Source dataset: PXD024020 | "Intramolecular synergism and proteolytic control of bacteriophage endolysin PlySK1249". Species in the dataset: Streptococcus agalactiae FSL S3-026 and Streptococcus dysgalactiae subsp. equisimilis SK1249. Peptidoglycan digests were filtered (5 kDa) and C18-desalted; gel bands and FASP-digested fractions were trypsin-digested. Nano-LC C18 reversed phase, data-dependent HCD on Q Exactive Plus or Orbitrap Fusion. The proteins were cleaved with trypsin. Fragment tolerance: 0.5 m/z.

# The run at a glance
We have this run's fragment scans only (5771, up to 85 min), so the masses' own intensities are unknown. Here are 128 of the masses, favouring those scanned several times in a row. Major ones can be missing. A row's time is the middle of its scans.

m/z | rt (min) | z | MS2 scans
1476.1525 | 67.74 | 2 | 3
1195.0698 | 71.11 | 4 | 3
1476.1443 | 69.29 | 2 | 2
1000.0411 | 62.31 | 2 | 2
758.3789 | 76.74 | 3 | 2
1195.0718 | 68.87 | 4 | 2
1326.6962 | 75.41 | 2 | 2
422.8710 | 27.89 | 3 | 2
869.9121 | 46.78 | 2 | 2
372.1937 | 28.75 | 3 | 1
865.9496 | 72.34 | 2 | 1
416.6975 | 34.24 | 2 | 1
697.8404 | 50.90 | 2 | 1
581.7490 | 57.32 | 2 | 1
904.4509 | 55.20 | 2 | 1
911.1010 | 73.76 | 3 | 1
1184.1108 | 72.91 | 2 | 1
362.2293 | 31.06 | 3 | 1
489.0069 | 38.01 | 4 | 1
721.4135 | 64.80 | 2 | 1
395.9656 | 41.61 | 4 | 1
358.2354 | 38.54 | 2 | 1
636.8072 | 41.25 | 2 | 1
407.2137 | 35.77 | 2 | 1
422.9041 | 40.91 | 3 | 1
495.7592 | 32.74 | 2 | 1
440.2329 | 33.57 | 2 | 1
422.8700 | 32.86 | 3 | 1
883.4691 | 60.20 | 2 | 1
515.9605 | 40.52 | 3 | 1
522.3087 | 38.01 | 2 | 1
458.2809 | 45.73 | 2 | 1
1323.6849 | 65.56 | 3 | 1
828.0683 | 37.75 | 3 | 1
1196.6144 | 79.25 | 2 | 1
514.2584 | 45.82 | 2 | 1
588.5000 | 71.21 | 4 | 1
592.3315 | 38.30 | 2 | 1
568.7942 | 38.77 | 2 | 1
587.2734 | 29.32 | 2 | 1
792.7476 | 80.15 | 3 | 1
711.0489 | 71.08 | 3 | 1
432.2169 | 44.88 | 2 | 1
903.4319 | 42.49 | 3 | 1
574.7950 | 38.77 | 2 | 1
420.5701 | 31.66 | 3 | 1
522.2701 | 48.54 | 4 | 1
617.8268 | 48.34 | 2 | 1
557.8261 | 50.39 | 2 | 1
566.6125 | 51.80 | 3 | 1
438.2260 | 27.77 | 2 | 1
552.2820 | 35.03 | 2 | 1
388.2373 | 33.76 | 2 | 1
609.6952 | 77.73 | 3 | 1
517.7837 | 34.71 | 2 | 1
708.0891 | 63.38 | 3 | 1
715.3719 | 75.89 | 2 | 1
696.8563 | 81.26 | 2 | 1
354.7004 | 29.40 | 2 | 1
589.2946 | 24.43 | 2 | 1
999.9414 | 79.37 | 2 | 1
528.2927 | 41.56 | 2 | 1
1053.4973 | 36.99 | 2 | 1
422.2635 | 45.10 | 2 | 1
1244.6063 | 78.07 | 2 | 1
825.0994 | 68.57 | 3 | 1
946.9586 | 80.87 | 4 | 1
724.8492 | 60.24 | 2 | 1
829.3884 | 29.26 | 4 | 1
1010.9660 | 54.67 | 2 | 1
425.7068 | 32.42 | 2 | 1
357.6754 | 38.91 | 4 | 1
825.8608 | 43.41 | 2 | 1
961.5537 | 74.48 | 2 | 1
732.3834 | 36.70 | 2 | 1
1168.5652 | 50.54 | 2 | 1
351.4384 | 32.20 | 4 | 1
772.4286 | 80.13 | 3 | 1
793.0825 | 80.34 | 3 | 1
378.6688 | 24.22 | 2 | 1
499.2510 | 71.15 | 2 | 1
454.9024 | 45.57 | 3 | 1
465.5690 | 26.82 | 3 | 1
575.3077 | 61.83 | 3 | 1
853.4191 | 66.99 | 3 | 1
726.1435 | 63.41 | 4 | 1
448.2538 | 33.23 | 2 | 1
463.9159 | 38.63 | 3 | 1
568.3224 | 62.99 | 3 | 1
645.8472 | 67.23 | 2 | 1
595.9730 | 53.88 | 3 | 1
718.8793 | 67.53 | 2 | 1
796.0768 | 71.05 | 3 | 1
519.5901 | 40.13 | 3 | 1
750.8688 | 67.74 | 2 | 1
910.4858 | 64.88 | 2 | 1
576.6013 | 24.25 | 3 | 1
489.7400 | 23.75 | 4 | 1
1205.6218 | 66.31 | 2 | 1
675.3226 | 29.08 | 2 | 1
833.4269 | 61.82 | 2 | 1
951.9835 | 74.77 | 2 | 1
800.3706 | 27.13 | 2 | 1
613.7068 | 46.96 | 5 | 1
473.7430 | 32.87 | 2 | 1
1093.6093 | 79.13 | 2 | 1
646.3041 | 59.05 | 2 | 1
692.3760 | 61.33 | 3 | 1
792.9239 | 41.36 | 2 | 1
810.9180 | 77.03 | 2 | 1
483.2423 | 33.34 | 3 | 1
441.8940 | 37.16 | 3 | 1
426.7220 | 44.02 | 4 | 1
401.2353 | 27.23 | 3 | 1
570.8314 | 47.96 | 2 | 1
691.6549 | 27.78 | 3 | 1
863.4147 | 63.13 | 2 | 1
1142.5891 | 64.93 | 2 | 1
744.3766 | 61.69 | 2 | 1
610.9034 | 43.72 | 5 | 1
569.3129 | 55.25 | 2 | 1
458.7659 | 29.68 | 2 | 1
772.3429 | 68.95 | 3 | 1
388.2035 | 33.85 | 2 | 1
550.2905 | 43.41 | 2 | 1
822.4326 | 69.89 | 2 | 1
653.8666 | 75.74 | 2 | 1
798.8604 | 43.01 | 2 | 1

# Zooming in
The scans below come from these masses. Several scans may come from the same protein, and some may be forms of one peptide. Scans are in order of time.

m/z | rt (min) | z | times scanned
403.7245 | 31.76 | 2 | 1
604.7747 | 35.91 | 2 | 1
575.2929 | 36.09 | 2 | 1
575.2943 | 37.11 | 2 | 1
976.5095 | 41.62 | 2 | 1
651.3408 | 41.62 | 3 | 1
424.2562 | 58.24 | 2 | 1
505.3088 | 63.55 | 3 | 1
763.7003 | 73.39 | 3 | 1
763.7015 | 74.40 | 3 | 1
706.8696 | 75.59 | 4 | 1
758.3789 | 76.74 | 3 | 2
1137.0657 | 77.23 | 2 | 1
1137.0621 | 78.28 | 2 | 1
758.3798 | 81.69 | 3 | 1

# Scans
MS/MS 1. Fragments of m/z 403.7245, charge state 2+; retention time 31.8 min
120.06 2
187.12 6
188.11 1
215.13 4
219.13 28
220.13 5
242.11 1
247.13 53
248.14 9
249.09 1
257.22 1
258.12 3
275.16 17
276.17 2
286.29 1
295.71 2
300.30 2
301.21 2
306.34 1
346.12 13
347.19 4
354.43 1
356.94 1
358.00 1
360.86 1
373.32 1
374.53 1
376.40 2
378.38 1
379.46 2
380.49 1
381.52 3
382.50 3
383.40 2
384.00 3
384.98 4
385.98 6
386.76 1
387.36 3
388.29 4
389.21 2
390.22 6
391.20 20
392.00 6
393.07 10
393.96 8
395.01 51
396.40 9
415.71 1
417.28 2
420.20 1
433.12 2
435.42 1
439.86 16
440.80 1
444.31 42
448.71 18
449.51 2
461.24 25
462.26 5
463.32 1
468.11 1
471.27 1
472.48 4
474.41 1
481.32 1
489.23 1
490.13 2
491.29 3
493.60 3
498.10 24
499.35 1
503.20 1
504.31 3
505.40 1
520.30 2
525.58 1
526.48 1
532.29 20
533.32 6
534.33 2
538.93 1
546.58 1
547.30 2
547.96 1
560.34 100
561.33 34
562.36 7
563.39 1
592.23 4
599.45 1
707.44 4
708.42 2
Top hit: VFVADQK
Certainty: 95%
From: a variant or close relative of LysM domain-containing protein (gbs0031, Q8E7W4)
Fragment ions:
| m/z | ion |
|---|---|
| 219.13 | a2 |
| 247.13 | b2 |
| 258.12 | y2-NH3 |
| 275.16 | y2 |
| 346.12 | b3 |
| 390.22 | y3 |
| 395.01 | precursor-H2O++ |
| 461.24 | y4 |
| 462.26 | y4 13C |
| 504.31 | a5 |
| 532.29 | b5 |
| 533.32 | b5 13C |
| 560.34 | y5 |
| 561.33 | y5 13C |
| 707.44 | y6 |
| 708.42 | y6 13C |

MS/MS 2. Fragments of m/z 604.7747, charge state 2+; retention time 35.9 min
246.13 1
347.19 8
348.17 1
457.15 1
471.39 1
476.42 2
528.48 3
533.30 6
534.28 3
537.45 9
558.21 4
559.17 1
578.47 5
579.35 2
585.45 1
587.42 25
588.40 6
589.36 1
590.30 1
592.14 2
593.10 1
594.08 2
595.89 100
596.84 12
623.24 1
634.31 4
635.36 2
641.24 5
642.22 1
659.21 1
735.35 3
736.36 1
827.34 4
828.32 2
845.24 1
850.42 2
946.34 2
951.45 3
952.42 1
Top hit: QETDTTWTAR
Certainty: 90%
From: LysM domain-containing protein (gbs0031, Q8E7W4)
Fragment ions:
| m/z | ion |
|---|---|
| 347.19 | y3 |
| 476.42 | y8++ |
| 533.30 | y4 |
| 534.28 | y4 13C |
| 558.21 | b5-NH3 |
| 559.17 | b5-NH3 13C |
| 595.89 | precursor-H2O++ |
| 634.31 | y5 |
| 635.36 | y5 13C |
| 735.35 | y6 |
| 736.36 | y6 13C |
| 951.45 | y8 |
| 952.42 | y8 13C |

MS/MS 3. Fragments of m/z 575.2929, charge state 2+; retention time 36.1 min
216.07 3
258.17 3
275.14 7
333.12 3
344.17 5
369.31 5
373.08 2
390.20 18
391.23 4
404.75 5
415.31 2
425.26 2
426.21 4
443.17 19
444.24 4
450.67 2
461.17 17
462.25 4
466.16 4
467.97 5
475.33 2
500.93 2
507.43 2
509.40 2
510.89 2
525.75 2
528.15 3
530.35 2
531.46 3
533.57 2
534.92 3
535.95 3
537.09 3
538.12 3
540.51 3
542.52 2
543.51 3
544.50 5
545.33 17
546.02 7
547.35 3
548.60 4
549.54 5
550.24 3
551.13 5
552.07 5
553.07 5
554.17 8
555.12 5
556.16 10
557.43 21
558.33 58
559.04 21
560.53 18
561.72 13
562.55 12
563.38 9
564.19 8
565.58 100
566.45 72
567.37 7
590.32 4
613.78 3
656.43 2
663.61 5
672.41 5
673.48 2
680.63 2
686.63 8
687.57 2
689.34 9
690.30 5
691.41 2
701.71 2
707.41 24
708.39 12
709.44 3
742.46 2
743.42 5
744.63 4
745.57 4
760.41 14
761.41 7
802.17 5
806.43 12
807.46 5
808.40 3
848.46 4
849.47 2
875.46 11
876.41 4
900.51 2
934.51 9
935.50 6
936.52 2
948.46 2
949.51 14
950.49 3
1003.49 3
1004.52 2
Relative to scan 1, this peptide measures about 343.14 Da heavier. The peaks in common include scan 1's y2, y3, y4 and y6. Shifted by that mass: scan 1's b2 to 590.32 (b5 here), b3 to 689.34 (b6 here), b5 to 875.46 (b8 here).
Top hit: TNQVFVADQK
Certainty: 90%
From: a variant or close relative of LysM domain-containing protein (gbs0031, Q8E7W4)
Fragment ions:
| m/z | ion |
|---|---|
| 216.07 | b2 |
| 258.17 | y2-NH3 |
| 275.14 | y2 |
| 344.17 | b3 |
| 390.20 | y3 |
| 391.23 | y3 13C |
| 425.26 | b4-H2O |
| 426.21 | b4-NH3 |
| 443.17 | b4 |
| 461.17 | y4 |
| 462.25 | y4 13C |
| 590.32 | b5 |
| 672.41 | b6-NH3 |
| 673.48 | b6-NH3 13C |
| 689.34 | b6 |
| 707.41 | y6 |
| 708.39 | y6 13C |
| 742.46 | b7-H2O |
| 743.42 | b7-NH3 |
| 760.41 | b7 |
| 761.41 | b7 13C |
| 806.43 | y7 |
| 807.46 | y7 13C |
| 875.46 | b8 |
| 876.41 | b8 13C |
| 934.51 | y8 |
| 935.50 | y8 13C |
| 1003.49 | b9 |
| 1004.52 | b9 13C |

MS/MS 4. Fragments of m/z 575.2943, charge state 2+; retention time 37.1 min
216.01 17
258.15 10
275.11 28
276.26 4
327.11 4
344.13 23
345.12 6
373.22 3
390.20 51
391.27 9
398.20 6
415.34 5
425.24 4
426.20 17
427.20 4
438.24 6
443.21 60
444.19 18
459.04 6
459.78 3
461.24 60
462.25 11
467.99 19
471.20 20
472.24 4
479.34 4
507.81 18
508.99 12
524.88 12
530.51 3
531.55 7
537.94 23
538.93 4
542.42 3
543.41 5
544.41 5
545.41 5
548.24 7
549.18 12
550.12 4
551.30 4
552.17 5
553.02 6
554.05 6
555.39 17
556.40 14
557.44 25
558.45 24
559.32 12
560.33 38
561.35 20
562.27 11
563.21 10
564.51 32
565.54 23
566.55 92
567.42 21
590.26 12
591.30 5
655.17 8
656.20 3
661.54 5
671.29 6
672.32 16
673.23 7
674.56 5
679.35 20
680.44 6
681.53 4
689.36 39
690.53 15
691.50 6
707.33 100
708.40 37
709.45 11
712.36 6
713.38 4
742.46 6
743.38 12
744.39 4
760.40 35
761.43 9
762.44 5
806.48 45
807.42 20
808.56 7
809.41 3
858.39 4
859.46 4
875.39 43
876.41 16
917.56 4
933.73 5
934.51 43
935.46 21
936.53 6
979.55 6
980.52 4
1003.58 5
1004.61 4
The same precursor as scan 3. Shared peaks include that scan's b8, b9, y2, y3, y4, y6, y7 and y8.
Top hit: TNQVFVADQK
Certainty: 90%
From: a variant or close relative of LysM domain-containing protein (gbs0031, Q8E7W4)
Fragment ions:
| m/z | ion |
|---|---|
| 216.01 | b2 |
| 258.15 | y2-NH3 |
| 275.11 | y2 |
| 327.11 | b3-NH3 |
| 344.13 | b3 |
| 373.22 | y3-NH3 |
| 390.20 | y3 |
| 391.27 | y3 13C |
| 425.24 | b4-H2O |
| 426.20 | b4-NH3 |
| 427.20 | b4-NH3 13C |
| 443.21 | b4 |
| 461.24 | y4 |
| 462.25 | y4 13C |
| 467.99 | y8++ |
| 524.88 | y9++ |
| 560.33 | y5 |
| 566.55 | precursor-H2O++ |
| 590.26 | b5 |
| 591.30 | b5 13C |
| 671.29 | b6-H2O |
| 672.32 | b6-NH3 |
| 673.23 | b6-NH3 13C |
| 689.36 | b6 |
| 690.53 | b6 13C |
| 707.33 | y6 |
| 708.40 | y6 13C |
| 742.46 | b7-H2O |
| 743.38 | b7-NH3 |
| 744.39 | b7-NH3 13C |
| 760.40 | b7 |
| 761.43 | b7 13C |
| 806.48 | y7 |
| 807.42 | y7 13C |
| 858.39 | b8-NH3 |
| 875.39 | b8 |
| 876.41 | b8 13C |
| 917.56 | y8-NH3 |
| 934.51 | y8 |
| 935.46 | y8 13C |
| 1003.58 | b9 |
| 1004.61 | b9 13C |

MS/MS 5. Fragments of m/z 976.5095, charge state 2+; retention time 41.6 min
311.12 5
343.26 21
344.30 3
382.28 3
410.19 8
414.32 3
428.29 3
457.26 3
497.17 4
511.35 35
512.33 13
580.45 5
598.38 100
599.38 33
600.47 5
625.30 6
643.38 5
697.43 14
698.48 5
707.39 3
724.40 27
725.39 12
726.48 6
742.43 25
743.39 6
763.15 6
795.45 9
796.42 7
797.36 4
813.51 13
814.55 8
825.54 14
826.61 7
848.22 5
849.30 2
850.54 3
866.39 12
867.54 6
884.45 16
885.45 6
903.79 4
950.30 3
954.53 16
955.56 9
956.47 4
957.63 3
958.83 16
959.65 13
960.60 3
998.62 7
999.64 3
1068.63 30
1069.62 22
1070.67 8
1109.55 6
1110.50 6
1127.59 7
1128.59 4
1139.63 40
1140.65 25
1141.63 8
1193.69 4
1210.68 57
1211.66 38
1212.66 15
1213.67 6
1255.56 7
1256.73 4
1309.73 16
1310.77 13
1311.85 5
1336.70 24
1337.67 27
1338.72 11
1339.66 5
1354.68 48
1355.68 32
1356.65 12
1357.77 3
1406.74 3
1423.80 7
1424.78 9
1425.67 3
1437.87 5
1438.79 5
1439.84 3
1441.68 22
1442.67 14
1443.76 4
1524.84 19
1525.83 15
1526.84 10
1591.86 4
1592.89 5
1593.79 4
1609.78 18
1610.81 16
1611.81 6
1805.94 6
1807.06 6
Top hit: EQAVSQVAANEQVSPAPVK
Certainty: 99%
From: a variant or close relative of LysM domain-containing protein (gbs0031, Q8E7W4)
Fragment ions:
| m/z | ion |
|---|---|
| 311.12 | b3-H2O |
| 343.26 | y3 |
| 410.19 | b4-H2O |
| 414.32 | y4 |
| 428.29 | b4 |
| 497.17 | b5-H2O |
| 511.35 | y5 |
| 512.33 | y5 13C |
| 580.45 | y6-H2O |
| 598.38 | y6 |
| 599.38 | y6 13C |
| 625.30 | b6-H2O |
| 643.38 | b6 |
| 697.43 | y7 |
| 698.48 | y7 13C |
| 724.40 | b7-H2O |
| 742.43 | b7 |
| 743.39 | b7 13C |
| 795.45 | b8-H2O |
| 813.51 | b8 |
| 814.55 | b8 13C |
| 825.54 | y8 |
| 826.61 | y8 13C |
| 866.39 | b9-H2O |
| 884.45 | b9 |
| 885.45 | b9 13C |
| 954.53 | y9 |
| 955.56 | y9 13C |
| 998.62 | b10 |
| 999.64 | b10 13C |
| 1068.63 | y10 |
| 1069.62 | y10 13C |
| 1109.55 | b11-H2O |
| 1110.50 | b11-NH3 |
| 1127.59 | b11 |
| 1128.59 | b11 13C |
| 1139.63 | y11 |
| 1140.65 | y11 13C |
| 1193.69 | y12-NH3 |
| 1210.68 | y12 |
| 1211.66 | y12 13C |
| 1255.56 | b12 |
| 1256.73 | b12 13C |
| 1309.73 | y13 |
| 1310.77 | y13 13C |
| 1336.70 | b13-H2O |
| 1337.67 | b13-NH3 |
| 1338.72 | b13-NH3 13C |
| 1354.68 | b13 |
| 1355.68 | b13 13C |
| 1423.80 | b14-H2O |
| 1424.78 | b14-NH3 |
| 1425.67 | b14-NH3 13C |
| 1437.87 | y14 |
| 1438.79 | y14 13C |
| 1441.68 | b14 |
| 1442.67 | b14 13C |
| 1524.84 | y15 |
| 1525.83 | y15 13C |
| 1591.86 | b16-H2O |
| 1592.89 | b16-NH3 |
| 1593.79 | b16-NH3 13C |
| 1609.78 | b16 |
| 1610.81 | b16 13C |

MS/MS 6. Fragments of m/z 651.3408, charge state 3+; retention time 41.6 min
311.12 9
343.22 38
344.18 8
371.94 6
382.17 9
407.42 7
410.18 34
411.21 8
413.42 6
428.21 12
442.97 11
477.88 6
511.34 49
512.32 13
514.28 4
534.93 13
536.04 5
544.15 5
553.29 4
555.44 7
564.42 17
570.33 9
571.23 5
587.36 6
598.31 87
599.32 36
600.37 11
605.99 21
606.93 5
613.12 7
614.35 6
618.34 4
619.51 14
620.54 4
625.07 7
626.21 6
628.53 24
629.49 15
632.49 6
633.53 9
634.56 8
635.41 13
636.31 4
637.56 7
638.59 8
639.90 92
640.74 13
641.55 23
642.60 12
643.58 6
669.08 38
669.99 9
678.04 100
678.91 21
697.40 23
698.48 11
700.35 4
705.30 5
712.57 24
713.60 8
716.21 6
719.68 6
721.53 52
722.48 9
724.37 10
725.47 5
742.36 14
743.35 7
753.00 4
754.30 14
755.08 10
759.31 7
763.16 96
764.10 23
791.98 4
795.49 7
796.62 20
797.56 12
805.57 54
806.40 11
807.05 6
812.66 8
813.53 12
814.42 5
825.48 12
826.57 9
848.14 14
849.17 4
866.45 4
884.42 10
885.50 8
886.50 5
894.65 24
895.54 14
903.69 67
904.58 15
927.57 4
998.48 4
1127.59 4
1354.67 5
Same neutral mass as scan 5, at another charge and at about the same time. The peaks in common include that scan's b10, b11, b13, y3, y5, y6, y7 and y8.
Top hit: EQAVSQVAANEQVSPAPVK
Certainty: 99%
From: a variant or close relative of LysM domain-containing protein (gbs0031, Q8E7W4)
Fragment ions:
| m/z | ion |
|---|---|
| 311.12 | b3-H2O |
| 343.22 | y3 |
| 410.18 | b4-H2O |
| 428.21 | b4 |
| 442.97 | b9++ |
| 477.88 | y9++ |
| 511.34 | y5 |
| 512.32 | y5 13C |
| 534.93 | y10++ |
| 564.42 | b11++ |
| 570.33 | y11++ |
| 598.31 | y6 |
| 599.32 | y6 13C |
| 605.99 | y12++ |
| 619.51 | b12-H2O++ |
| 628.53 | b12++ |
| 669.08 | b13-H2O++ |
| 678.04 | b13++ |
| 697.40 | y7 |
| 698.48 | y7 13C |
| 712.57 | b14-H2O++ |
| 721.53 | b14++ |
| 724.37 | b7-H2O |
| 725.47 | b7-H2O 13C |
| 742.36 | b7 |
| 743.35 | b7 13C |
| 763.16 | y15++ |
| 805.57 | b16++ |
| 812.66 | y16++ |
| 813.53 | b8 |
| 814.42 | b8 13C |
| 825.48 | y8 |
| 848.14 | y17++ |
| 866.45 | b9-H2O |
| 884.42 | b9 |
| 885.50 | b9 13C |
| 894.65 | b18-H2O++ |
| 903.69 | b18++ |
| 998.48 | b10 |
| 1127.59 | b11 |
| 1354.67 | b13 |

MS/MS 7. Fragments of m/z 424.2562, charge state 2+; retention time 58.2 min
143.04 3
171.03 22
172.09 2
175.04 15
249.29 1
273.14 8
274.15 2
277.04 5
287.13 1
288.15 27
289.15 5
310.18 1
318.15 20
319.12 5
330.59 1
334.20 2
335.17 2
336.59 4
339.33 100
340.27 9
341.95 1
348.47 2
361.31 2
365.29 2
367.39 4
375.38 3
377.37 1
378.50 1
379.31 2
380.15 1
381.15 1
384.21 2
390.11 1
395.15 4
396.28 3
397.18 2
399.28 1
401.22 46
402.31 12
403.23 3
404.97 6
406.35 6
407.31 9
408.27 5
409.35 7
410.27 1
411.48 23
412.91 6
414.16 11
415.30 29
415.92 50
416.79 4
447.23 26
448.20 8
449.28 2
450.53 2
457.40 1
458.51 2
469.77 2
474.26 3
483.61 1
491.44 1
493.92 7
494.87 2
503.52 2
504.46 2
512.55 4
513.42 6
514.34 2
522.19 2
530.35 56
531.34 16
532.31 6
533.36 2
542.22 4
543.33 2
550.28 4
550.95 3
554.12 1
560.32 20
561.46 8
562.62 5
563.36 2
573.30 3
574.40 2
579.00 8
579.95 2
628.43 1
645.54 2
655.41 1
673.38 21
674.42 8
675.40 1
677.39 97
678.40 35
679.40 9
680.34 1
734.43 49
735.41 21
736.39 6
Top hit: LGFEIIR
Certainty: 99%
From: VOC family protein (QP229_02360, A0AAW6XW55)
Fragment ions:
| m/z | ion |
|---|---|
| 143.04 | a2 |
| 171.03 | b2 |
| 175.04 | y1 |
| 288.15 | y2 |
| 318.15 | b3 |
| 339.33 | y5++ |
| 384.21 | y3-NH3 |
| 401.22 | y3 |
| 402.31 | y3 13C |
| 415.30 | precursor-H2O++ |
| 447.23 | b4 |
| 448.20 | b4 13C |
| 530.35 | y4 |
| 531.34 | y4 13C |
| 542.22 | b5-H2O |
| 560.32 | b5 |
| 561.46 | b5 13C |
| 673.38 | b6 |
| 674.42 | b6 13C |
| 677.39 | y5 |
| 678.40 | y5 13C |
| 734.43 | y6 |
| 735.41 | y6 13C |

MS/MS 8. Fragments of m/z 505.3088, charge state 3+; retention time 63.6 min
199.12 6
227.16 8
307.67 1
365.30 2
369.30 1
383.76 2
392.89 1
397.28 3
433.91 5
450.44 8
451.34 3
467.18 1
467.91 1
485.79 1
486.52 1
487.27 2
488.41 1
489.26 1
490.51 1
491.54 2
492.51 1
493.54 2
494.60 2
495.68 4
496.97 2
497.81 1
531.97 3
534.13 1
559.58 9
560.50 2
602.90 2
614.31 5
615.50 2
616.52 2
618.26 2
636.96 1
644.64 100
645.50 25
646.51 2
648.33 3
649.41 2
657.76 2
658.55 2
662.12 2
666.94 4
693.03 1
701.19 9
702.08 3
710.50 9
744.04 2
Top hit: ILGLLAERPISFGK
Certainty: 99%
From: Cytidylate kinase (cmk, Q8E4E6)
Fragment ions:
| m/z | ion |
|---|---|
| 227.16 | b2 |
| 397.28 | b4 |
| 433.91 | b8++ |
| 559.58 | y10++ |
| 644.64 | y12++ |
| 648.33 | y6 |
| 649.41 | y6 13C |
| 701.19 | y13++ |
| 710.50 | b7 |

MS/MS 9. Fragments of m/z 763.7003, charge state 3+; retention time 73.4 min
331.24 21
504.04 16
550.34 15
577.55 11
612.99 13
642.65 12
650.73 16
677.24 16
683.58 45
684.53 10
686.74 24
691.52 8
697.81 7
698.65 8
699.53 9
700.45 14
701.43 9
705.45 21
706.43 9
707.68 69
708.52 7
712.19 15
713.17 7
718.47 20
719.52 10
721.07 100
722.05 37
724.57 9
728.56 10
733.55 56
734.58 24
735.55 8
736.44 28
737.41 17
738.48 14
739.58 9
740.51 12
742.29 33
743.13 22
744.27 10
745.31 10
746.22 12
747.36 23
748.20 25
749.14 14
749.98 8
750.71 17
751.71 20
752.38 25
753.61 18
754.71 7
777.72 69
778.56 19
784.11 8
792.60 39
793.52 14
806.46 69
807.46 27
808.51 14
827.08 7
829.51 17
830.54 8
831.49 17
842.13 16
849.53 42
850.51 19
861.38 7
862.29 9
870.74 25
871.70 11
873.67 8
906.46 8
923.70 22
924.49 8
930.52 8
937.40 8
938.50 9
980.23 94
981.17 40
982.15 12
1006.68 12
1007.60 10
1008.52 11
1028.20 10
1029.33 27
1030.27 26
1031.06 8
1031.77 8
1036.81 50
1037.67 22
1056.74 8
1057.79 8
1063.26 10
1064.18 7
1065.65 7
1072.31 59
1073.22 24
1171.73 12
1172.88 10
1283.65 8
Top hit: YGDTLSVISEAM[Oxidation]SIDM[Oxidation]NVLAK
Certainty: 90%
From: LysM domain-containing protein (gbs0031, Q8E7W4)
Fragment ions:
| m/z | ion |
|---|---|
| 331.24 | y3 |
| 550.34 | b5 |
| 577.55 | y10++ |
| 612.99 | y11++ |
| 642.65 | b12++ |
| 691.52 | y6 |
| 718.47 | b7-H2O |
| 719.52 | b7-H2O 13C |
| 721.07 | y13++ |
| 733.55 | b14-H2O++ |
| 736.44 | b7 |
| 737.41 | b7 13C |
| 742.29 | b14++ |
| 777.72 | y14++ |
| 806.46 | y7 |
| 807.46 | y7 13C |
| 827.08 | y15++ |
| 831.49 | b8-H2O |
| 849.53 | b8 |
| 850.51 | b8 13C |
| 870.74 | y16++ |
| 873.67 | b16++ |
| 930.52 | b17++ |
| 980.23 | b18++ |
| 1006.68 | y9 |
| 1007.60 | y9 13C |
| 1036.81 | b19++ |
| 1065.65 | b10 |
| 1072.31 | b20++ |
| 1283.65 | b12 |

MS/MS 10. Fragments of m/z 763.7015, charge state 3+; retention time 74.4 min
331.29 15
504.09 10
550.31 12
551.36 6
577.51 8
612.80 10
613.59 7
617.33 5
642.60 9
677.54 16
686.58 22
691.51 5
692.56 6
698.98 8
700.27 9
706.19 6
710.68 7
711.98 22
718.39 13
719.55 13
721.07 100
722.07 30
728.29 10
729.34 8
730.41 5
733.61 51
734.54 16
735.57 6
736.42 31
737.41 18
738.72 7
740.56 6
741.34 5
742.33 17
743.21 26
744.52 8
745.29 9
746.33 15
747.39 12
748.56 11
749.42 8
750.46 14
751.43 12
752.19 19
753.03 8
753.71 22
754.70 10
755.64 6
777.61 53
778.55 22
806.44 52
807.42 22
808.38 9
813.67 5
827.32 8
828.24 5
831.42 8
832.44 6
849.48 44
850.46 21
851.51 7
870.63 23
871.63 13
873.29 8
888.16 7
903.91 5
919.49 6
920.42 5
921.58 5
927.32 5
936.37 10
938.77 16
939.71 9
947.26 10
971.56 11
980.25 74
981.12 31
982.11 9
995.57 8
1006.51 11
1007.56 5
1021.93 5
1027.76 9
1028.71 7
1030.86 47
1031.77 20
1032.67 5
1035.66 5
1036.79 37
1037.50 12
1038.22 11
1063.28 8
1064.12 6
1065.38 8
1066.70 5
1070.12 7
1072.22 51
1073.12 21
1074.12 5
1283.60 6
Same precursor as scan 9. The peaks in common include that scan's y7, y9, y10++, y11++, y13++, y14++, y15++ and y16++.
Top hit: YGDTLSVISEAM[Oxidation]SIDM[Oxidation]NVLAK
Certainty: 99%
From: LysM domain-containing protein (gbs0031, Q8E7W4)
Fragment ions:
| m/z | ion |
|---|---|
| 331.29 | y3 |
| 504.09 | y9++ |
| 550.31 | b5 |
| 577.51 | y10++ |
| 612.80 | y11++ |
| 642.60 | b12++ |
| 677.54 | y12++ |
| 691.51 | y6 |
| 718.39 | b7-H2O |
| 721.07 | y13++ |
| 733.61 | b14-H2O++ |
| 736.42 | b7 |
| 737.41 | b7 13C |
| 742.33 | b14++ |
| 777.61 | y14++ |
| 806.44 | y7 |
| 807.42 | y7 13C |
| 827.32 | y15++ |
| 831.42 | b8-H2O |
| 849.48 | b8 |
| 850.46 | b8 13C |
| 870.63 | y16++ |
| 919.49 | y8 |
| 921.58 | b17-H2O++ |
| 936.37 | b9 |
| 980.25 | b18++ |
| 1006.51 | y9 |
| 1007.56 | y9 13C |
| 1036.79 | b19++ |
| 1065.38 | b10 |
| 1072.22 | b20++ |
| 1283.60 | b12 |

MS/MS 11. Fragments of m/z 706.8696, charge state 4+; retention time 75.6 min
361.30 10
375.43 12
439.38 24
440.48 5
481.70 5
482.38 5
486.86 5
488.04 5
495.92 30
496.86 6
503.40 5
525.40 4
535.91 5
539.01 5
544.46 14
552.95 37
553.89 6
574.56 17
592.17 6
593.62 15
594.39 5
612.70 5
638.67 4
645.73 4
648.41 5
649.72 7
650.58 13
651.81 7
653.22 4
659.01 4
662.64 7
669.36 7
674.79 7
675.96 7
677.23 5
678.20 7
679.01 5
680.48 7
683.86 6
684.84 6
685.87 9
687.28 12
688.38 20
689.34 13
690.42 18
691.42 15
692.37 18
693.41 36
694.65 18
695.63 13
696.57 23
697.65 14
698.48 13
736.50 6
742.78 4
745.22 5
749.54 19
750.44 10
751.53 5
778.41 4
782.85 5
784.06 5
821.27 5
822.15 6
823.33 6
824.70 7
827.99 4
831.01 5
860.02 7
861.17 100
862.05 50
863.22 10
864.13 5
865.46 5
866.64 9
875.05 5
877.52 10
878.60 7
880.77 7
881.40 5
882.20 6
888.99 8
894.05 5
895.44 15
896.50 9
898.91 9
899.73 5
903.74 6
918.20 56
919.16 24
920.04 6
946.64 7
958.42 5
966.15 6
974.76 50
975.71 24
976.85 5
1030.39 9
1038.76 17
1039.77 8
Top hit: unassigned

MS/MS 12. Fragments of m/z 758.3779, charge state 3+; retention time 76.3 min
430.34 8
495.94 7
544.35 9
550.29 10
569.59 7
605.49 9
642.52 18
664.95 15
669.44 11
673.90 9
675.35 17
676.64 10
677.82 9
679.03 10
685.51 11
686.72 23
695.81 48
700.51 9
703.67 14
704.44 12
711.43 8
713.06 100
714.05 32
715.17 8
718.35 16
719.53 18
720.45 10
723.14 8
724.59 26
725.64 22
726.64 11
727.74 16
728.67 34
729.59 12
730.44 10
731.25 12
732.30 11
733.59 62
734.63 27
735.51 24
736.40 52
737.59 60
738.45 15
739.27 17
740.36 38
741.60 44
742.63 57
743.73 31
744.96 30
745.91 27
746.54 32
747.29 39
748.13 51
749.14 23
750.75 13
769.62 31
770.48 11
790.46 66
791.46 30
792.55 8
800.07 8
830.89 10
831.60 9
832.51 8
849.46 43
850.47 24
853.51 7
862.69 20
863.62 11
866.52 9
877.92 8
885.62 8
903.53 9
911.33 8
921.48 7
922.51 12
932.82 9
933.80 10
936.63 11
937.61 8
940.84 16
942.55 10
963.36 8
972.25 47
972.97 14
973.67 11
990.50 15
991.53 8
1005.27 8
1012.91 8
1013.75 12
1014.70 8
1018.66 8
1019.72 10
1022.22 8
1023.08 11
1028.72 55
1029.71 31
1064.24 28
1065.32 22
Compared with scan 9, the neutral mass is about 15.97 Da lighter. Recurring here: that scan's b5, b7, b8, b12++ and b14++. Moved by the same mass, divided by the ion's charge: that scan's b17++ to 922.51, b18++ to 972.25, b19++ to 1028.72, b20++ to 1064.24, y6 to 675.35.
Top hit: YGDTLSVISEAM[Oxidation]SIDMNVLAK
Certainty: 99%
From: LysM domain-containing protein (gbs0031, Q8E7W4)
Fragment ions:
| m/z | ion |
|---|---|
| 430.34 | y4 |
| 495.94 | y9++ |
| 544.35 | y5 |
| 550.29 | b5 |
| 569.59 | y10++ |
| 642.52 | b12++ |
| 669.44 | y12++ |
| 675.35 | y6 |
| 713.06 | y13++ |
| 733.59 | b14-H2O++ |
| 736.40 | b7 |
| 742.63 | b14++ |
| 769.62 | y14++ |
| 790.46 | y7 |
| 791.46 | y7 13C |
| 800.07 | b15++ |
| 849.46 | b8 |
| 850.47 | b8 13C |
| 853.51 | y16-H2O++ |
| 862.69 | y16++ |
| 885.62 | y8-H2O |
| 903.53 | y8 |
| 922.51 | b17++ |
| 936.63 | b9 |
| 937.61 | b9 13C |
| 972.25 | b18++ |
| 990.50 | y9 |
| 991.53 | y9 13C |
| 1028.72 | b19++ |
| 1064.24 | b20++ |

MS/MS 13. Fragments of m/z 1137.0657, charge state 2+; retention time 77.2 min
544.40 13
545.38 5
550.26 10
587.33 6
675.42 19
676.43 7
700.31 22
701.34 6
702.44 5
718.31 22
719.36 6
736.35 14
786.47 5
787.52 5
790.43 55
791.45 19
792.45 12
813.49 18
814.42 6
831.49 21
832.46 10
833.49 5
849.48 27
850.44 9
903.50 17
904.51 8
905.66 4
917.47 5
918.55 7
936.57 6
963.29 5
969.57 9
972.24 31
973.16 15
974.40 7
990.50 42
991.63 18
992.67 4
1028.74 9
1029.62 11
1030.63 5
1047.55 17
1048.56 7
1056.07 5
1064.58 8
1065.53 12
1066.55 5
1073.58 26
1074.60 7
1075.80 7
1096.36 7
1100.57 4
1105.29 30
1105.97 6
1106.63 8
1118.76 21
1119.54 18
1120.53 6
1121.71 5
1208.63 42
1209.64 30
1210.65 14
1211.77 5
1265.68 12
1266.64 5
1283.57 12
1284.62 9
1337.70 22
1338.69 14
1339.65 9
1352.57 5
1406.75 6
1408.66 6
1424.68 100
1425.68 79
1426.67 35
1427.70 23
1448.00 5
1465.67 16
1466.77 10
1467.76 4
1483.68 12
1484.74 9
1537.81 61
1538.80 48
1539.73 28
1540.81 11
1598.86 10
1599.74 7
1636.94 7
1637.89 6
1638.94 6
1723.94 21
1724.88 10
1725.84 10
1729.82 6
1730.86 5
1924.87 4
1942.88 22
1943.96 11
The same neutral mass as scan 12, in a different charge state. Recurring here: scan 12's b7, b8, b9, y5, y6, y7, y8 and y9.
Top hit: YGDTLSVISEAM[Oxidation]SIDMNVLAK
Certainty: 90%
From: LysM domain-containing protein (gbs0031, Q8E7W4)
Fragment ions:
| m/z | ion |
|---|---|
| 544.40 | y5 |
| 545.38 | y5 13C |
| 550.26 | b5 |
| 675.42 | y6 |
| 676.43 | y6 13C |
| 718.31 | b7-H2O |
| 736.35 | b7 |
| 790.43 | y7 |
| 791.45 | y7 13C |
| 831.49 | b8-H2O |
| 832.46 | b8-H2O 13C |
| 849.48 | b8 |
| 850.44 | b8 13C |
| 903.50 | y8 |
| 904.51 | y8 13C |
| 918.55 | b9-H2O |
| 936.57 | b9 |
| 969.57 | y18++ |
| 990.50 | y9 |
| 991.63 | y9 13C |
| 1047.55 | b10-H2O |
| 1065.53 | b10 |
| 1066.55 | b10 13C |
| 1208.63 | y11 |
| 1209.64 | y11 13C |
| 1265.68 | b12-H2O |
| 1266.64 | b12-H2O 13C |
| 1283.57 | b12 |
| 1284.62 | b12 13C |
| 1337.70 | y12 |
| 1338.69 | y12 13C |
| 1352.57 | b13-H2O |
| 1406.75 | y13-H2O |
| 1424.68 | y13 |
| 1425.68 | y13 13C |
| 1465.67 | b14-H2O |
| 1466.77 | b14-H2O 13C |
| 1483.68 | b14 |
| 1484.74 | b14 13C |
| 1537.81 | y14 |
| 1538.80 | y14 13C |
| 1598.86 | b15 |
| 1599.74 | b15 13C |
| 1636.94 | y15 |
| 1637.89 | y15 13C |
| 1723.94 | y16 |
| 1724.88 | y16 13C |
| 1729.82 | b16 |
| 1730.86 | b16 13C |
| 1924.87 | b18-H2O |
| 1942.88 | b18 |
| 1943.96 | b18 13C |

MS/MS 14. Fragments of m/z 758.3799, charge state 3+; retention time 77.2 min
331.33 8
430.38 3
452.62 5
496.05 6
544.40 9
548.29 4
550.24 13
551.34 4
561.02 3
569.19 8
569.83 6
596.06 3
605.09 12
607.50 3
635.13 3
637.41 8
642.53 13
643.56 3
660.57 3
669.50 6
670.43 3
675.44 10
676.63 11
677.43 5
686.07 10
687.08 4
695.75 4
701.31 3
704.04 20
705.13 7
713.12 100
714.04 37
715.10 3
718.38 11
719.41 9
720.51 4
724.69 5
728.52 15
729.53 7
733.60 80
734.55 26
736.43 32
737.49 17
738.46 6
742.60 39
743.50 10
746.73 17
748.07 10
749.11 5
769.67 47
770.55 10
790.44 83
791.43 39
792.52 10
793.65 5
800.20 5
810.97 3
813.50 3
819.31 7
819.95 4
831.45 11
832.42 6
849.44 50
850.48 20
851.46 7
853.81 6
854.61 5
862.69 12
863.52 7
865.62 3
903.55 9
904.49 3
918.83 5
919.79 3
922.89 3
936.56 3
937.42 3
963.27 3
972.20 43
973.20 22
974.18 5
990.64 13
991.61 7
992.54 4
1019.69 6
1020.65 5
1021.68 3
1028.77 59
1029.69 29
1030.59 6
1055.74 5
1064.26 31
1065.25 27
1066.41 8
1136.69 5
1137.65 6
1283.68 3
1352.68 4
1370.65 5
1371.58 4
Same neutral mass as scan 13, at another charge and at about the same time. The peaks in common include that scan's b8, b9, b12, y5, y6, y7, y8 and y9.
Top hit: YGDTLSVISEAM[Oxidation]SIDMNVLAK
Certainty: 90%
From: LysM domain-containing protein (gbs0031, Q8E7W4)
Fragment ions:
| m/z | ion |
|---|---|
| 331.33 | y3 |
| 430.38 | y4 |
| 544.40 | y5 |
| 550.24 | b5 |
| 551.34 | b5 13C |
| 569.19 | y10++ or b11++ |
| 605.09 | y11++ |
| 637.41 | b6 |
| 642.53 | b12++ |
| 669.50 | y12++ |
| 675.44 | y6 |
| 686.07 | b13++ |
| 704.04 | y13-H2O++ |
| 713.12 | y13++ |
| 718.38 | b7-H2O |
| 733.60 | b14-H2O++ |
| 736.43 | b7 |
| 737.49 | b7 13C |
| 742.60 | b14++ |
| 769.67 | y14++ |
| 790.44 | y7 |
| 791.43 | y7 13C |
| 831.45 | b8-H2O |
| 832.42 | b8-H2O 13C |
| 849.44 | b8 |
| 850.48 | b8 13C |
| 862.69 | y16++ |
| 903.55 | y8 |
| 904.49 | y8 13C |
| 936.56 | b9 |
| 972.20 | b18++ |
| 990.64 | y9 |
| 991.61 | y9 13C |
| 1028.77 | b19++ |
| 1064.26 | b20++ |
| 1136.69 | b11 |
| 1137.65 | y10 |
| 1283.68 | b12 |
| 1370.65 | b13 |
| 1371.58 | b13 13C |

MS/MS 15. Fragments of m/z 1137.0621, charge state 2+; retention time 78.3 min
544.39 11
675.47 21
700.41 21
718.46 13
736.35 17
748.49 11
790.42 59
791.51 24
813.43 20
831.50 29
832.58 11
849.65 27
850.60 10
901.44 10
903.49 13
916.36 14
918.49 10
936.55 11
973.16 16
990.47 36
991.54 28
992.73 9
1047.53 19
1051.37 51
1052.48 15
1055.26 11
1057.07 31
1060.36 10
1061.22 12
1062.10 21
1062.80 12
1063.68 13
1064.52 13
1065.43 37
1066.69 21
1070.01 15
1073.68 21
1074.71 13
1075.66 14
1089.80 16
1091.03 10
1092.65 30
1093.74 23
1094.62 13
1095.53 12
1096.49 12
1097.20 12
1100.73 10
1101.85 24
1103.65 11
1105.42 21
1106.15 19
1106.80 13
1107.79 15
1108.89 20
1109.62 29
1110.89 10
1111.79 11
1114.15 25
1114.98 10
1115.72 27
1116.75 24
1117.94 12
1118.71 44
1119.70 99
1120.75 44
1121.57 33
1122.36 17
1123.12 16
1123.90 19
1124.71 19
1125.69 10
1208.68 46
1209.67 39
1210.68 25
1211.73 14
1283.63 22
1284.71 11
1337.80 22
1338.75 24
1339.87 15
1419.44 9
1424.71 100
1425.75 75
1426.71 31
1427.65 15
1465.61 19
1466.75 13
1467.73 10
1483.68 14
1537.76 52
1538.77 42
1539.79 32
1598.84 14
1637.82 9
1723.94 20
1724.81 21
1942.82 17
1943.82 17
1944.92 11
Same neutral mass as scan 12, in a different charge state, but 2 min later. Shared peaks include that scan's b7, b9, y5, y6, y7, y8 and y9.
Top hit: YGDTLSVISEAM[Oxidation]SIDMNVLAK
Certainty: 99%
From: LysM domain-containing protein (gbs0031, Q8E7W4)
Fragment ions:
| m/z | ion |
|---|---|
| 544.39 | y5 |
| 675.47 | y6 |
| 718.46 | b7-H2O |
| 736.35 | b7 |
| 790.42 | y7 |
| 791.51 | y7 13C |
| 831.50 | b8-H2O |
| 832.58 | b8-H2O 13C |
| 903.49 | y8 |
| 918.49 | b9-H2O |
| 936.55 | b9 |
| 990.47 | y9 |
| 991.54 | y9 13C |
| 1047.53 | b10-H2O |
| 1065.43 | b10 |
| 1208.68 | y11 |
| 1209.67 | y11 13C |
| 1283.63 | b12 |
| 1284.71 | b12 13C |
| 1337.80 | y12 |
| 1424.71 | y13 |
| 1425.75 | y13 13C |
| 1465.61 | b14-H2O |
| 1466.75 | b14-H2O 13C |
| 1483.68 | b14 |
| 1537.76 | y14 |
| 1538.77 | y14 13C |
| 1598.84 | b15 |
| 1723.94 | y16 |
| 1724.81 | y16 13C |
| 1942.82 | b18 |
| 1943.82 | b18 13C |

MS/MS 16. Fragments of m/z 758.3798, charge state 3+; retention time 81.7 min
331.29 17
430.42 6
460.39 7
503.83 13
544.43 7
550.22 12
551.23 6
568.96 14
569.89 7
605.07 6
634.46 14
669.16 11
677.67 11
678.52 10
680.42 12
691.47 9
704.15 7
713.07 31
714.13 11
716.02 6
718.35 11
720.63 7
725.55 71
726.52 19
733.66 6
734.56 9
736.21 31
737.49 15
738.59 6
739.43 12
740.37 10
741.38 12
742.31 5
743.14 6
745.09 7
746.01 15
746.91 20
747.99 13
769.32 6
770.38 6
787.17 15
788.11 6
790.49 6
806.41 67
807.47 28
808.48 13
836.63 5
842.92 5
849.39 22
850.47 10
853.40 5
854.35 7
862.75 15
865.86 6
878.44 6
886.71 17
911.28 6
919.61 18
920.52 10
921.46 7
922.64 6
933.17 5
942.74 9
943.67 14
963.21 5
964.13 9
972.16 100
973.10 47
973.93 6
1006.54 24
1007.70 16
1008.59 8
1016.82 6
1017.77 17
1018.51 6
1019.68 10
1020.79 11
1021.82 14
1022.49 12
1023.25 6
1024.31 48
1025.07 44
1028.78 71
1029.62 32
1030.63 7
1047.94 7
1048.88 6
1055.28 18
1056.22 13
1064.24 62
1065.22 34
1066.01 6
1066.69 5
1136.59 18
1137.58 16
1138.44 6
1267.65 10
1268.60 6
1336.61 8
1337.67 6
The same precursor as scan 14, but 4 min later. A modification may sit on another residue here, which would move the fragments between the two sites. Shared peaks include scan 14's b20++, y3, y4, y5, y11++, y13++, y14++ and y16++.
Top hit: YGDTLSVISEAMSIDM[Oxidation]NVLAK
Certainty: 90%
From: LysM domain-containing protein (gbs0031, Q8E7W4)
Fragment ions:
| m/z | ion |
|---|---|
| 331.29 | y3 |
| 430.42 | y4 |
| 460.39 | y8++ |
| 503.83 | y9++ |
| 544.43 | y5 |
| 550.22 | b5 |
| 551.23 | b5 13C |
| 568.96 | b11++ |
| 605.07 | y11++ |
| 634.46 | b12++ |
| 691.47 | y6 |
| 713.07 | y13++ |
| 718.35 | b7-H2O |
| 725.55 | b14-H2O++ |
| 734.56 | b14++ |
| 769.32 | y14++ |
| 806.41 | y7 |
| 807.47 | y7 13C |
| 849.39 | b8 |
| 850.47 | b8 13C |
| 862.75 | y16++ |
| 972.16 | b18++ |
| 1006.54 | y9 |
| 1007.70 | y9 13C |
| 1019.68 | b19-H2O++ |
| 1028.78 | b19++ |
| 1064.24 | b20++ |
| 1136.59 | b11 |
| 1267.65 | b12 |
| 1268.60 | b12 13C |
| 1336.61 | b13-H2O |

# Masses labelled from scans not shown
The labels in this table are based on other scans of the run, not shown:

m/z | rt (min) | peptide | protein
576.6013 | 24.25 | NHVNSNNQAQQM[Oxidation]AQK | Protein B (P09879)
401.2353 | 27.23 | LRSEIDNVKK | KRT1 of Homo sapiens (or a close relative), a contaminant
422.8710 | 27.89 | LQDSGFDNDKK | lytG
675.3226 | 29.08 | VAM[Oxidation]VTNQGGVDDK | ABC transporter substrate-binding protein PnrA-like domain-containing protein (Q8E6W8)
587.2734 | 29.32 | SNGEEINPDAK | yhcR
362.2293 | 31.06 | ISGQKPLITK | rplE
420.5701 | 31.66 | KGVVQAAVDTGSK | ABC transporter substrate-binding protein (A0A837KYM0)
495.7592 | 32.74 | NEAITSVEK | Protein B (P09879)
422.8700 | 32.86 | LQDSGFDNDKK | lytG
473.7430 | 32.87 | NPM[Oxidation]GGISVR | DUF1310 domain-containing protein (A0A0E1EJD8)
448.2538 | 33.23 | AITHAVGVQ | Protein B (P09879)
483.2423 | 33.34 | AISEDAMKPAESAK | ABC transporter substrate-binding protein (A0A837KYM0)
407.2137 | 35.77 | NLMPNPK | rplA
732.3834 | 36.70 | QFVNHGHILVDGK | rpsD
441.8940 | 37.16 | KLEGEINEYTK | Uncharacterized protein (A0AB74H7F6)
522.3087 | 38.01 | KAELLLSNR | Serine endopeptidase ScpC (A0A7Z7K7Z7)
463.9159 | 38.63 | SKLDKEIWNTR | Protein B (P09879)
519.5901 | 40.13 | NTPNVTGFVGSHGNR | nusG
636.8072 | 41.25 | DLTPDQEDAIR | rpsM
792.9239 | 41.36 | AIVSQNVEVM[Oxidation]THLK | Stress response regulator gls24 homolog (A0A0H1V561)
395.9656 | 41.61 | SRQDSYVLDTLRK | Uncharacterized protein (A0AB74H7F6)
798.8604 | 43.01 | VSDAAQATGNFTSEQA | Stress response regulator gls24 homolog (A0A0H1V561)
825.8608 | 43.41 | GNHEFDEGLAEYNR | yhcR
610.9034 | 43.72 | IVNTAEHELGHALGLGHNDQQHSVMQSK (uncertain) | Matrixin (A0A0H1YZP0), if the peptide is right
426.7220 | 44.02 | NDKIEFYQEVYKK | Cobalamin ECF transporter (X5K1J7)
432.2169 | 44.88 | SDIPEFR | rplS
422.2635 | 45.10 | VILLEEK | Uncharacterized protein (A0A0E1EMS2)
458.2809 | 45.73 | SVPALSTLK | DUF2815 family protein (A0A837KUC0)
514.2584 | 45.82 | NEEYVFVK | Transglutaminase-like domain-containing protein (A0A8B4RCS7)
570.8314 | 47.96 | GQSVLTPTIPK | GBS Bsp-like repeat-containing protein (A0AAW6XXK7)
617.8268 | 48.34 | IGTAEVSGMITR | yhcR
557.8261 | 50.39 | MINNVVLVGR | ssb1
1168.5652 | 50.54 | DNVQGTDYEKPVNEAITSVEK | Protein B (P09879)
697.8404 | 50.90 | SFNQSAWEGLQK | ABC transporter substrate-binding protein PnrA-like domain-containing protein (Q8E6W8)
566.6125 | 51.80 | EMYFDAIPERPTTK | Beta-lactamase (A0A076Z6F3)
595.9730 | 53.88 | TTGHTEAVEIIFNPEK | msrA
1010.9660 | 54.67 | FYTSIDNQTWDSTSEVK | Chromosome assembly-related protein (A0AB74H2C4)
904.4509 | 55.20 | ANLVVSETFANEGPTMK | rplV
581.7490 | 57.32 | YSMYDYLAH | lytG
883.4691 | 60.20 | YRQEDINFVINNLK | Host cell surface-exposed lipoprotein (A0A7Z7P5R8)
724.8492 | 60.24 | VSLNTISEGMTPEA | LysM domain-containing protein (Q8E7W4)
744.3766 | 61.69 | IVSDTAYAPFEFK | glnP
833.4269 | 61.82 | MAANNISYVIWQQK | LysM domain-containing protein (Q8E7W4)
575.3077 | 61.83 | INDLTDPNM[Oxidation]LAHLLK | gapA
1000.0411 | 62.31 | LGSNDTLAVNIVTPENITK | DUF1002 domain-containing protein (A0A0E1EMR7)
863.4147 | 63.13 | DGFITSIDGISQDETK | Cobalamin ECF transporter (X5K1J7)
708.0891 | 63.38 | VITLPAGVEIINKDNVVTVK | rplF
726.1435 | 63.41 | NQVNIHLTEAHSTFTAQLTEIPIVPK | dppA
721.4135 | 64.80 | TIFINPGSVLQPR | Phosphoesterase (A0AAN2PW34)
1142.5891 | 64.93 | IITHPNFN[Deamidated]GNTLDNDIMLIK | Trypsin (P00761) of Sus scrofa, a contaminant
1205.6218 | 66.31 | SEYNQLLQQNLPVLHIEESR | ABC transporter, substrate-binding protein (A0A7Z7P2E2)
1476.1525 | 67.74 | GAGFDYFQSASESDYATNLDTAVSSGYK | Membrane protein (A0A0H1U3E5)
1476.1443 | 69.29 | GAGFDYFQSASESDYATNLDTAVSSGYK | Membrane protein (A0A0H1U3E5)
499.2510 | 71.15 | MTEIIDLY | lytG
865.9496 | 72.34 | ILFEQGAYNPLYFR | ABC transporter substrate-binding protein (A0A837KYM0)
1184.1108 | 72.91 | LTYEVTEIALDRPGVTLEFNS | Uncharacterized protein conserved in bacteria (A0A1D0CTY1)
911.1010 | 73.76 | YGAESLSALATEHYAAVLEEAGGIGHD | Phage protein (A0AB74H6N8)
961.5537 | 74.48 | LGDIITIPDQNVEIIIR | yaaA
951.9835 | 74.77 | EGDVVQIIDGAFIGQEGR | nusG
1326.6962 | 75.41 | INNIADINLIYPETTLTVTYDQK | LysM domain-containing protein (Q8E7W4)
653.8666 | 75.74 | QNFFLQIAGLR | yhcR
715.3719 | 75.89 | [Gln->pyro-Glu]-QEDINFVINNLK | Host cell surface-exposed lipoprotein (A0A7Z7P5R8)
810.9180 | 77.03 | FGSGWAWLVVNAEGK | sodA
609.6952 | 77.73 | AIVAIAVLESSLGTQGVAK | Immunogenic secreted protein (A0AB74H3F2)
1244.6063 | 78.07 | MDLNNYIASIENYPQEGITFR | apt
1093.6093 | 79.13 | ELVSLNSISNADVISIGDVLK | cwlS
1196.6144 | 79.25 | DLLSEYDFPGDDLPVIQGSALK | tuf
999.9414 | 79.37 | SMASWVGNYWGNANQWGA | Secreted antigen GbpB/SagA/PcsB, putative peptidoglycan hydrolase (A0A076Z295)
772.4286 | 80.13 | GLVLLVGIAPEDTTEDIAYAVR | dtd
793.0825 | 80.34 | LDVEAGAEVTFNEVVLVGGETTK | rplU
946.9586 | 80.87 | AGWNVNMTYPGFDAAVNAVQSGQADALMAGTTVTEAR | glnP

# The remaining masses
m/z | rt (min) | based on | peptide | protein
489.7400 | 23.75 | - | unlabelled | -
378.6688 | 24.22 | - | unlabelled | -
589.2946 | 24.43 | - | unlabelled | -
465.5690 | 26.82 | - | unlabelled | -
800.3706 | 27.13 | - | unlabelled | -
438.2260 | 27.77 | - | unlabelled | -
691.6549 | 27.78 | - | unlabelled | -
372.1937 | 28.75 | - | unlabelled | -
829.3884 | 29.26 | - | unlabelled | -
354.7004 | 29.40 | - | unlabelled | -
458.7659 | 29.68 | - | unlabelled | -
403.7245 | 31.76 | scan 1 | VFVADQK | a variant or close relative of LysM domain-containing protein (Q8E7W4)
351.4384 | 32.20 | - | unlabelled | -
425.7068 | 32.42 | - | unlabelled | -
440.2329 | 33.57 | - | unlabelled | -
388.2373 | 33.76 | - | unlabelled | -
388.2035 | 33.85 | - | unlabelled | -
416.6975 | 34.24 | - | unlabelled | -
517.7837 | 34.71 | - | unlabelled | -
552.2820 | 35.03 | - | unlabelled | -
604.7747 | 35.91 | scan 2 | QETDTTWTAR | LysM domain-containing protein (Q8E7W4)
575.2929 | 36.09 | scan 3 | TNQVFVADQK | a variant or close relative of LysM domain-containing protein (Q8E7W4)
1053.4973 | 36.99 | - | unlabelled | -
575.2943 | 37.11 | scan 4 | TNQVFVADQK | a variant or close relative of LysM domain-containing protein (Q8E7W4)
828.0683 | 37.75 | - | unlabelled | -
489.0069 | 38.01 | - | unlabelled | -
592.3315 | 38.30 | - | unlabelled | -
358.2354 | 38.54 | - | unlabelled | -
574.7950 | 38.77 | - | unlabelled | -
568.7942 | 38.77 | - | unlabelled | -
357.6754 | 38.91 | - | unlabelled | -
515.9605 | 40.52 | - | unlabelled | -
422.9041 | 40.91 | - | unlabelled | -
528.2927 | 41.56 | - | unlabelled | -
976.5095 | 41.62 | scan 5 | EQAVSQVAANEQVSPAPVK | a variant or close relative of LysM domain-containing protein (Q8E7W4)
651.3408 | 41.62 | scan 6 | EQAVSQVAANEQVSPAPVK | a variant or close relative of LysM domain-containing protein (Q8E7W4)
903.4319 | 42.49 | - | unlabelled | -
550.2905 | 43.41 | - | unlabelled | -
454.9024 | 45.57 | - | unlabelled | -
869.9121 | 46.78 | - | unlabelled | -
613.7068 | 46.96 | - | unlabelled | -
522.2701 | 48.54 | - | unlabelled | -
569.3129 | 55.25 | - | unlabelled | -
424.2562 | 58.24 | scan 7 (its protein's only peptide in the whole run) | LGFEIIR | VOC family protein (A0AAW6XW55) (rests on one peptide)
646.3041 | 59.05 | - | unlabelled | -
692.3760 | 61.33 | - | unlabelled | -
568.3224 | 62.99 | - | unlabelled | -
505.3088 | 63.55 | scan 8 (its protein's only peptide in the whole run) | ILGLLAERPISFGK | cmk (rests on one peptide)
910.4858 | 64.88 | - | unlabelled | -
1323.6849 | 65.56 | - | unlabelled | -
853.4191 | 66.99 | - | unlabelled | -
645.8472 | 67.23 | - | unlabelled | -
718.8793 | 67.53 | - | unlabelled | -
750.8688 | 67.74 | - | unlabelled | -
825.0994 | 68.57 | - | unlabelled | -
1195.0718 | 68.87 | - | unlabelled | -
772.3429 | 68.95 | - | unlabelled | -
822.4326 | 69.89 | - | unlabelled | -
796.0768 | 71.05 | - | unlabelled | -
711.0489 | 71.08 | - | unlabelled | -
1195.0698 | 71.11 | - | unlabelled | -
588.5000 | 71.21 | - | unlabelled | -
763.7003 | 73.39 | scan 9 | YGDTLSVISEAM[Oxidation]SIDM[Oxidation]NVLAK | LysM domain-containing protein (Q8E7W4)
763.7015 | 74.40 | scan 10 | YGDTLSVISEAM[Oxidation]SIDM[Oxidation]NVLAK | LysM domain-containing protein (Q8E7W4)
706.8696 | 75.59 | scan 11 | unlabelled | -
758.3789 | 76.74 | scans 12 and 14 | YGDTLSVISEAM[Oxidation]SIDMNVLAK | LysM domain-containing protein (Q8E7W4)
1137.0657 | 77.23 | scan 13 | YGDTLSVISEAM[Oxidation]SIDMNVLAK | LysM domain-containing protein (Q8E7W4)
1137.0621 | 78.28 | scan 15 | YGDTLSVISEAM[Oxidation]SIDMNVLAK | LysM domain-containing protein (Q8E7W4)
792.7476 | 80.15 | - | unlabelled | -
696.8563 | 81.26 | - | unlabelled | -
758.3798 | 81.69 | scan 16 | YGDTLSVISEAMSIDM[Oxidation]NVLAK | LysM domain-containing protein (Q8E7W4)

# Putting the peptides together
- Scans 1, 2, 3, 4, 5, 6, 9, 10, 12, 13, 14, 15 and 16: 5 peptides of LysM domain-containing protein (gbs0031, Q8E7W4) or of its close relatives.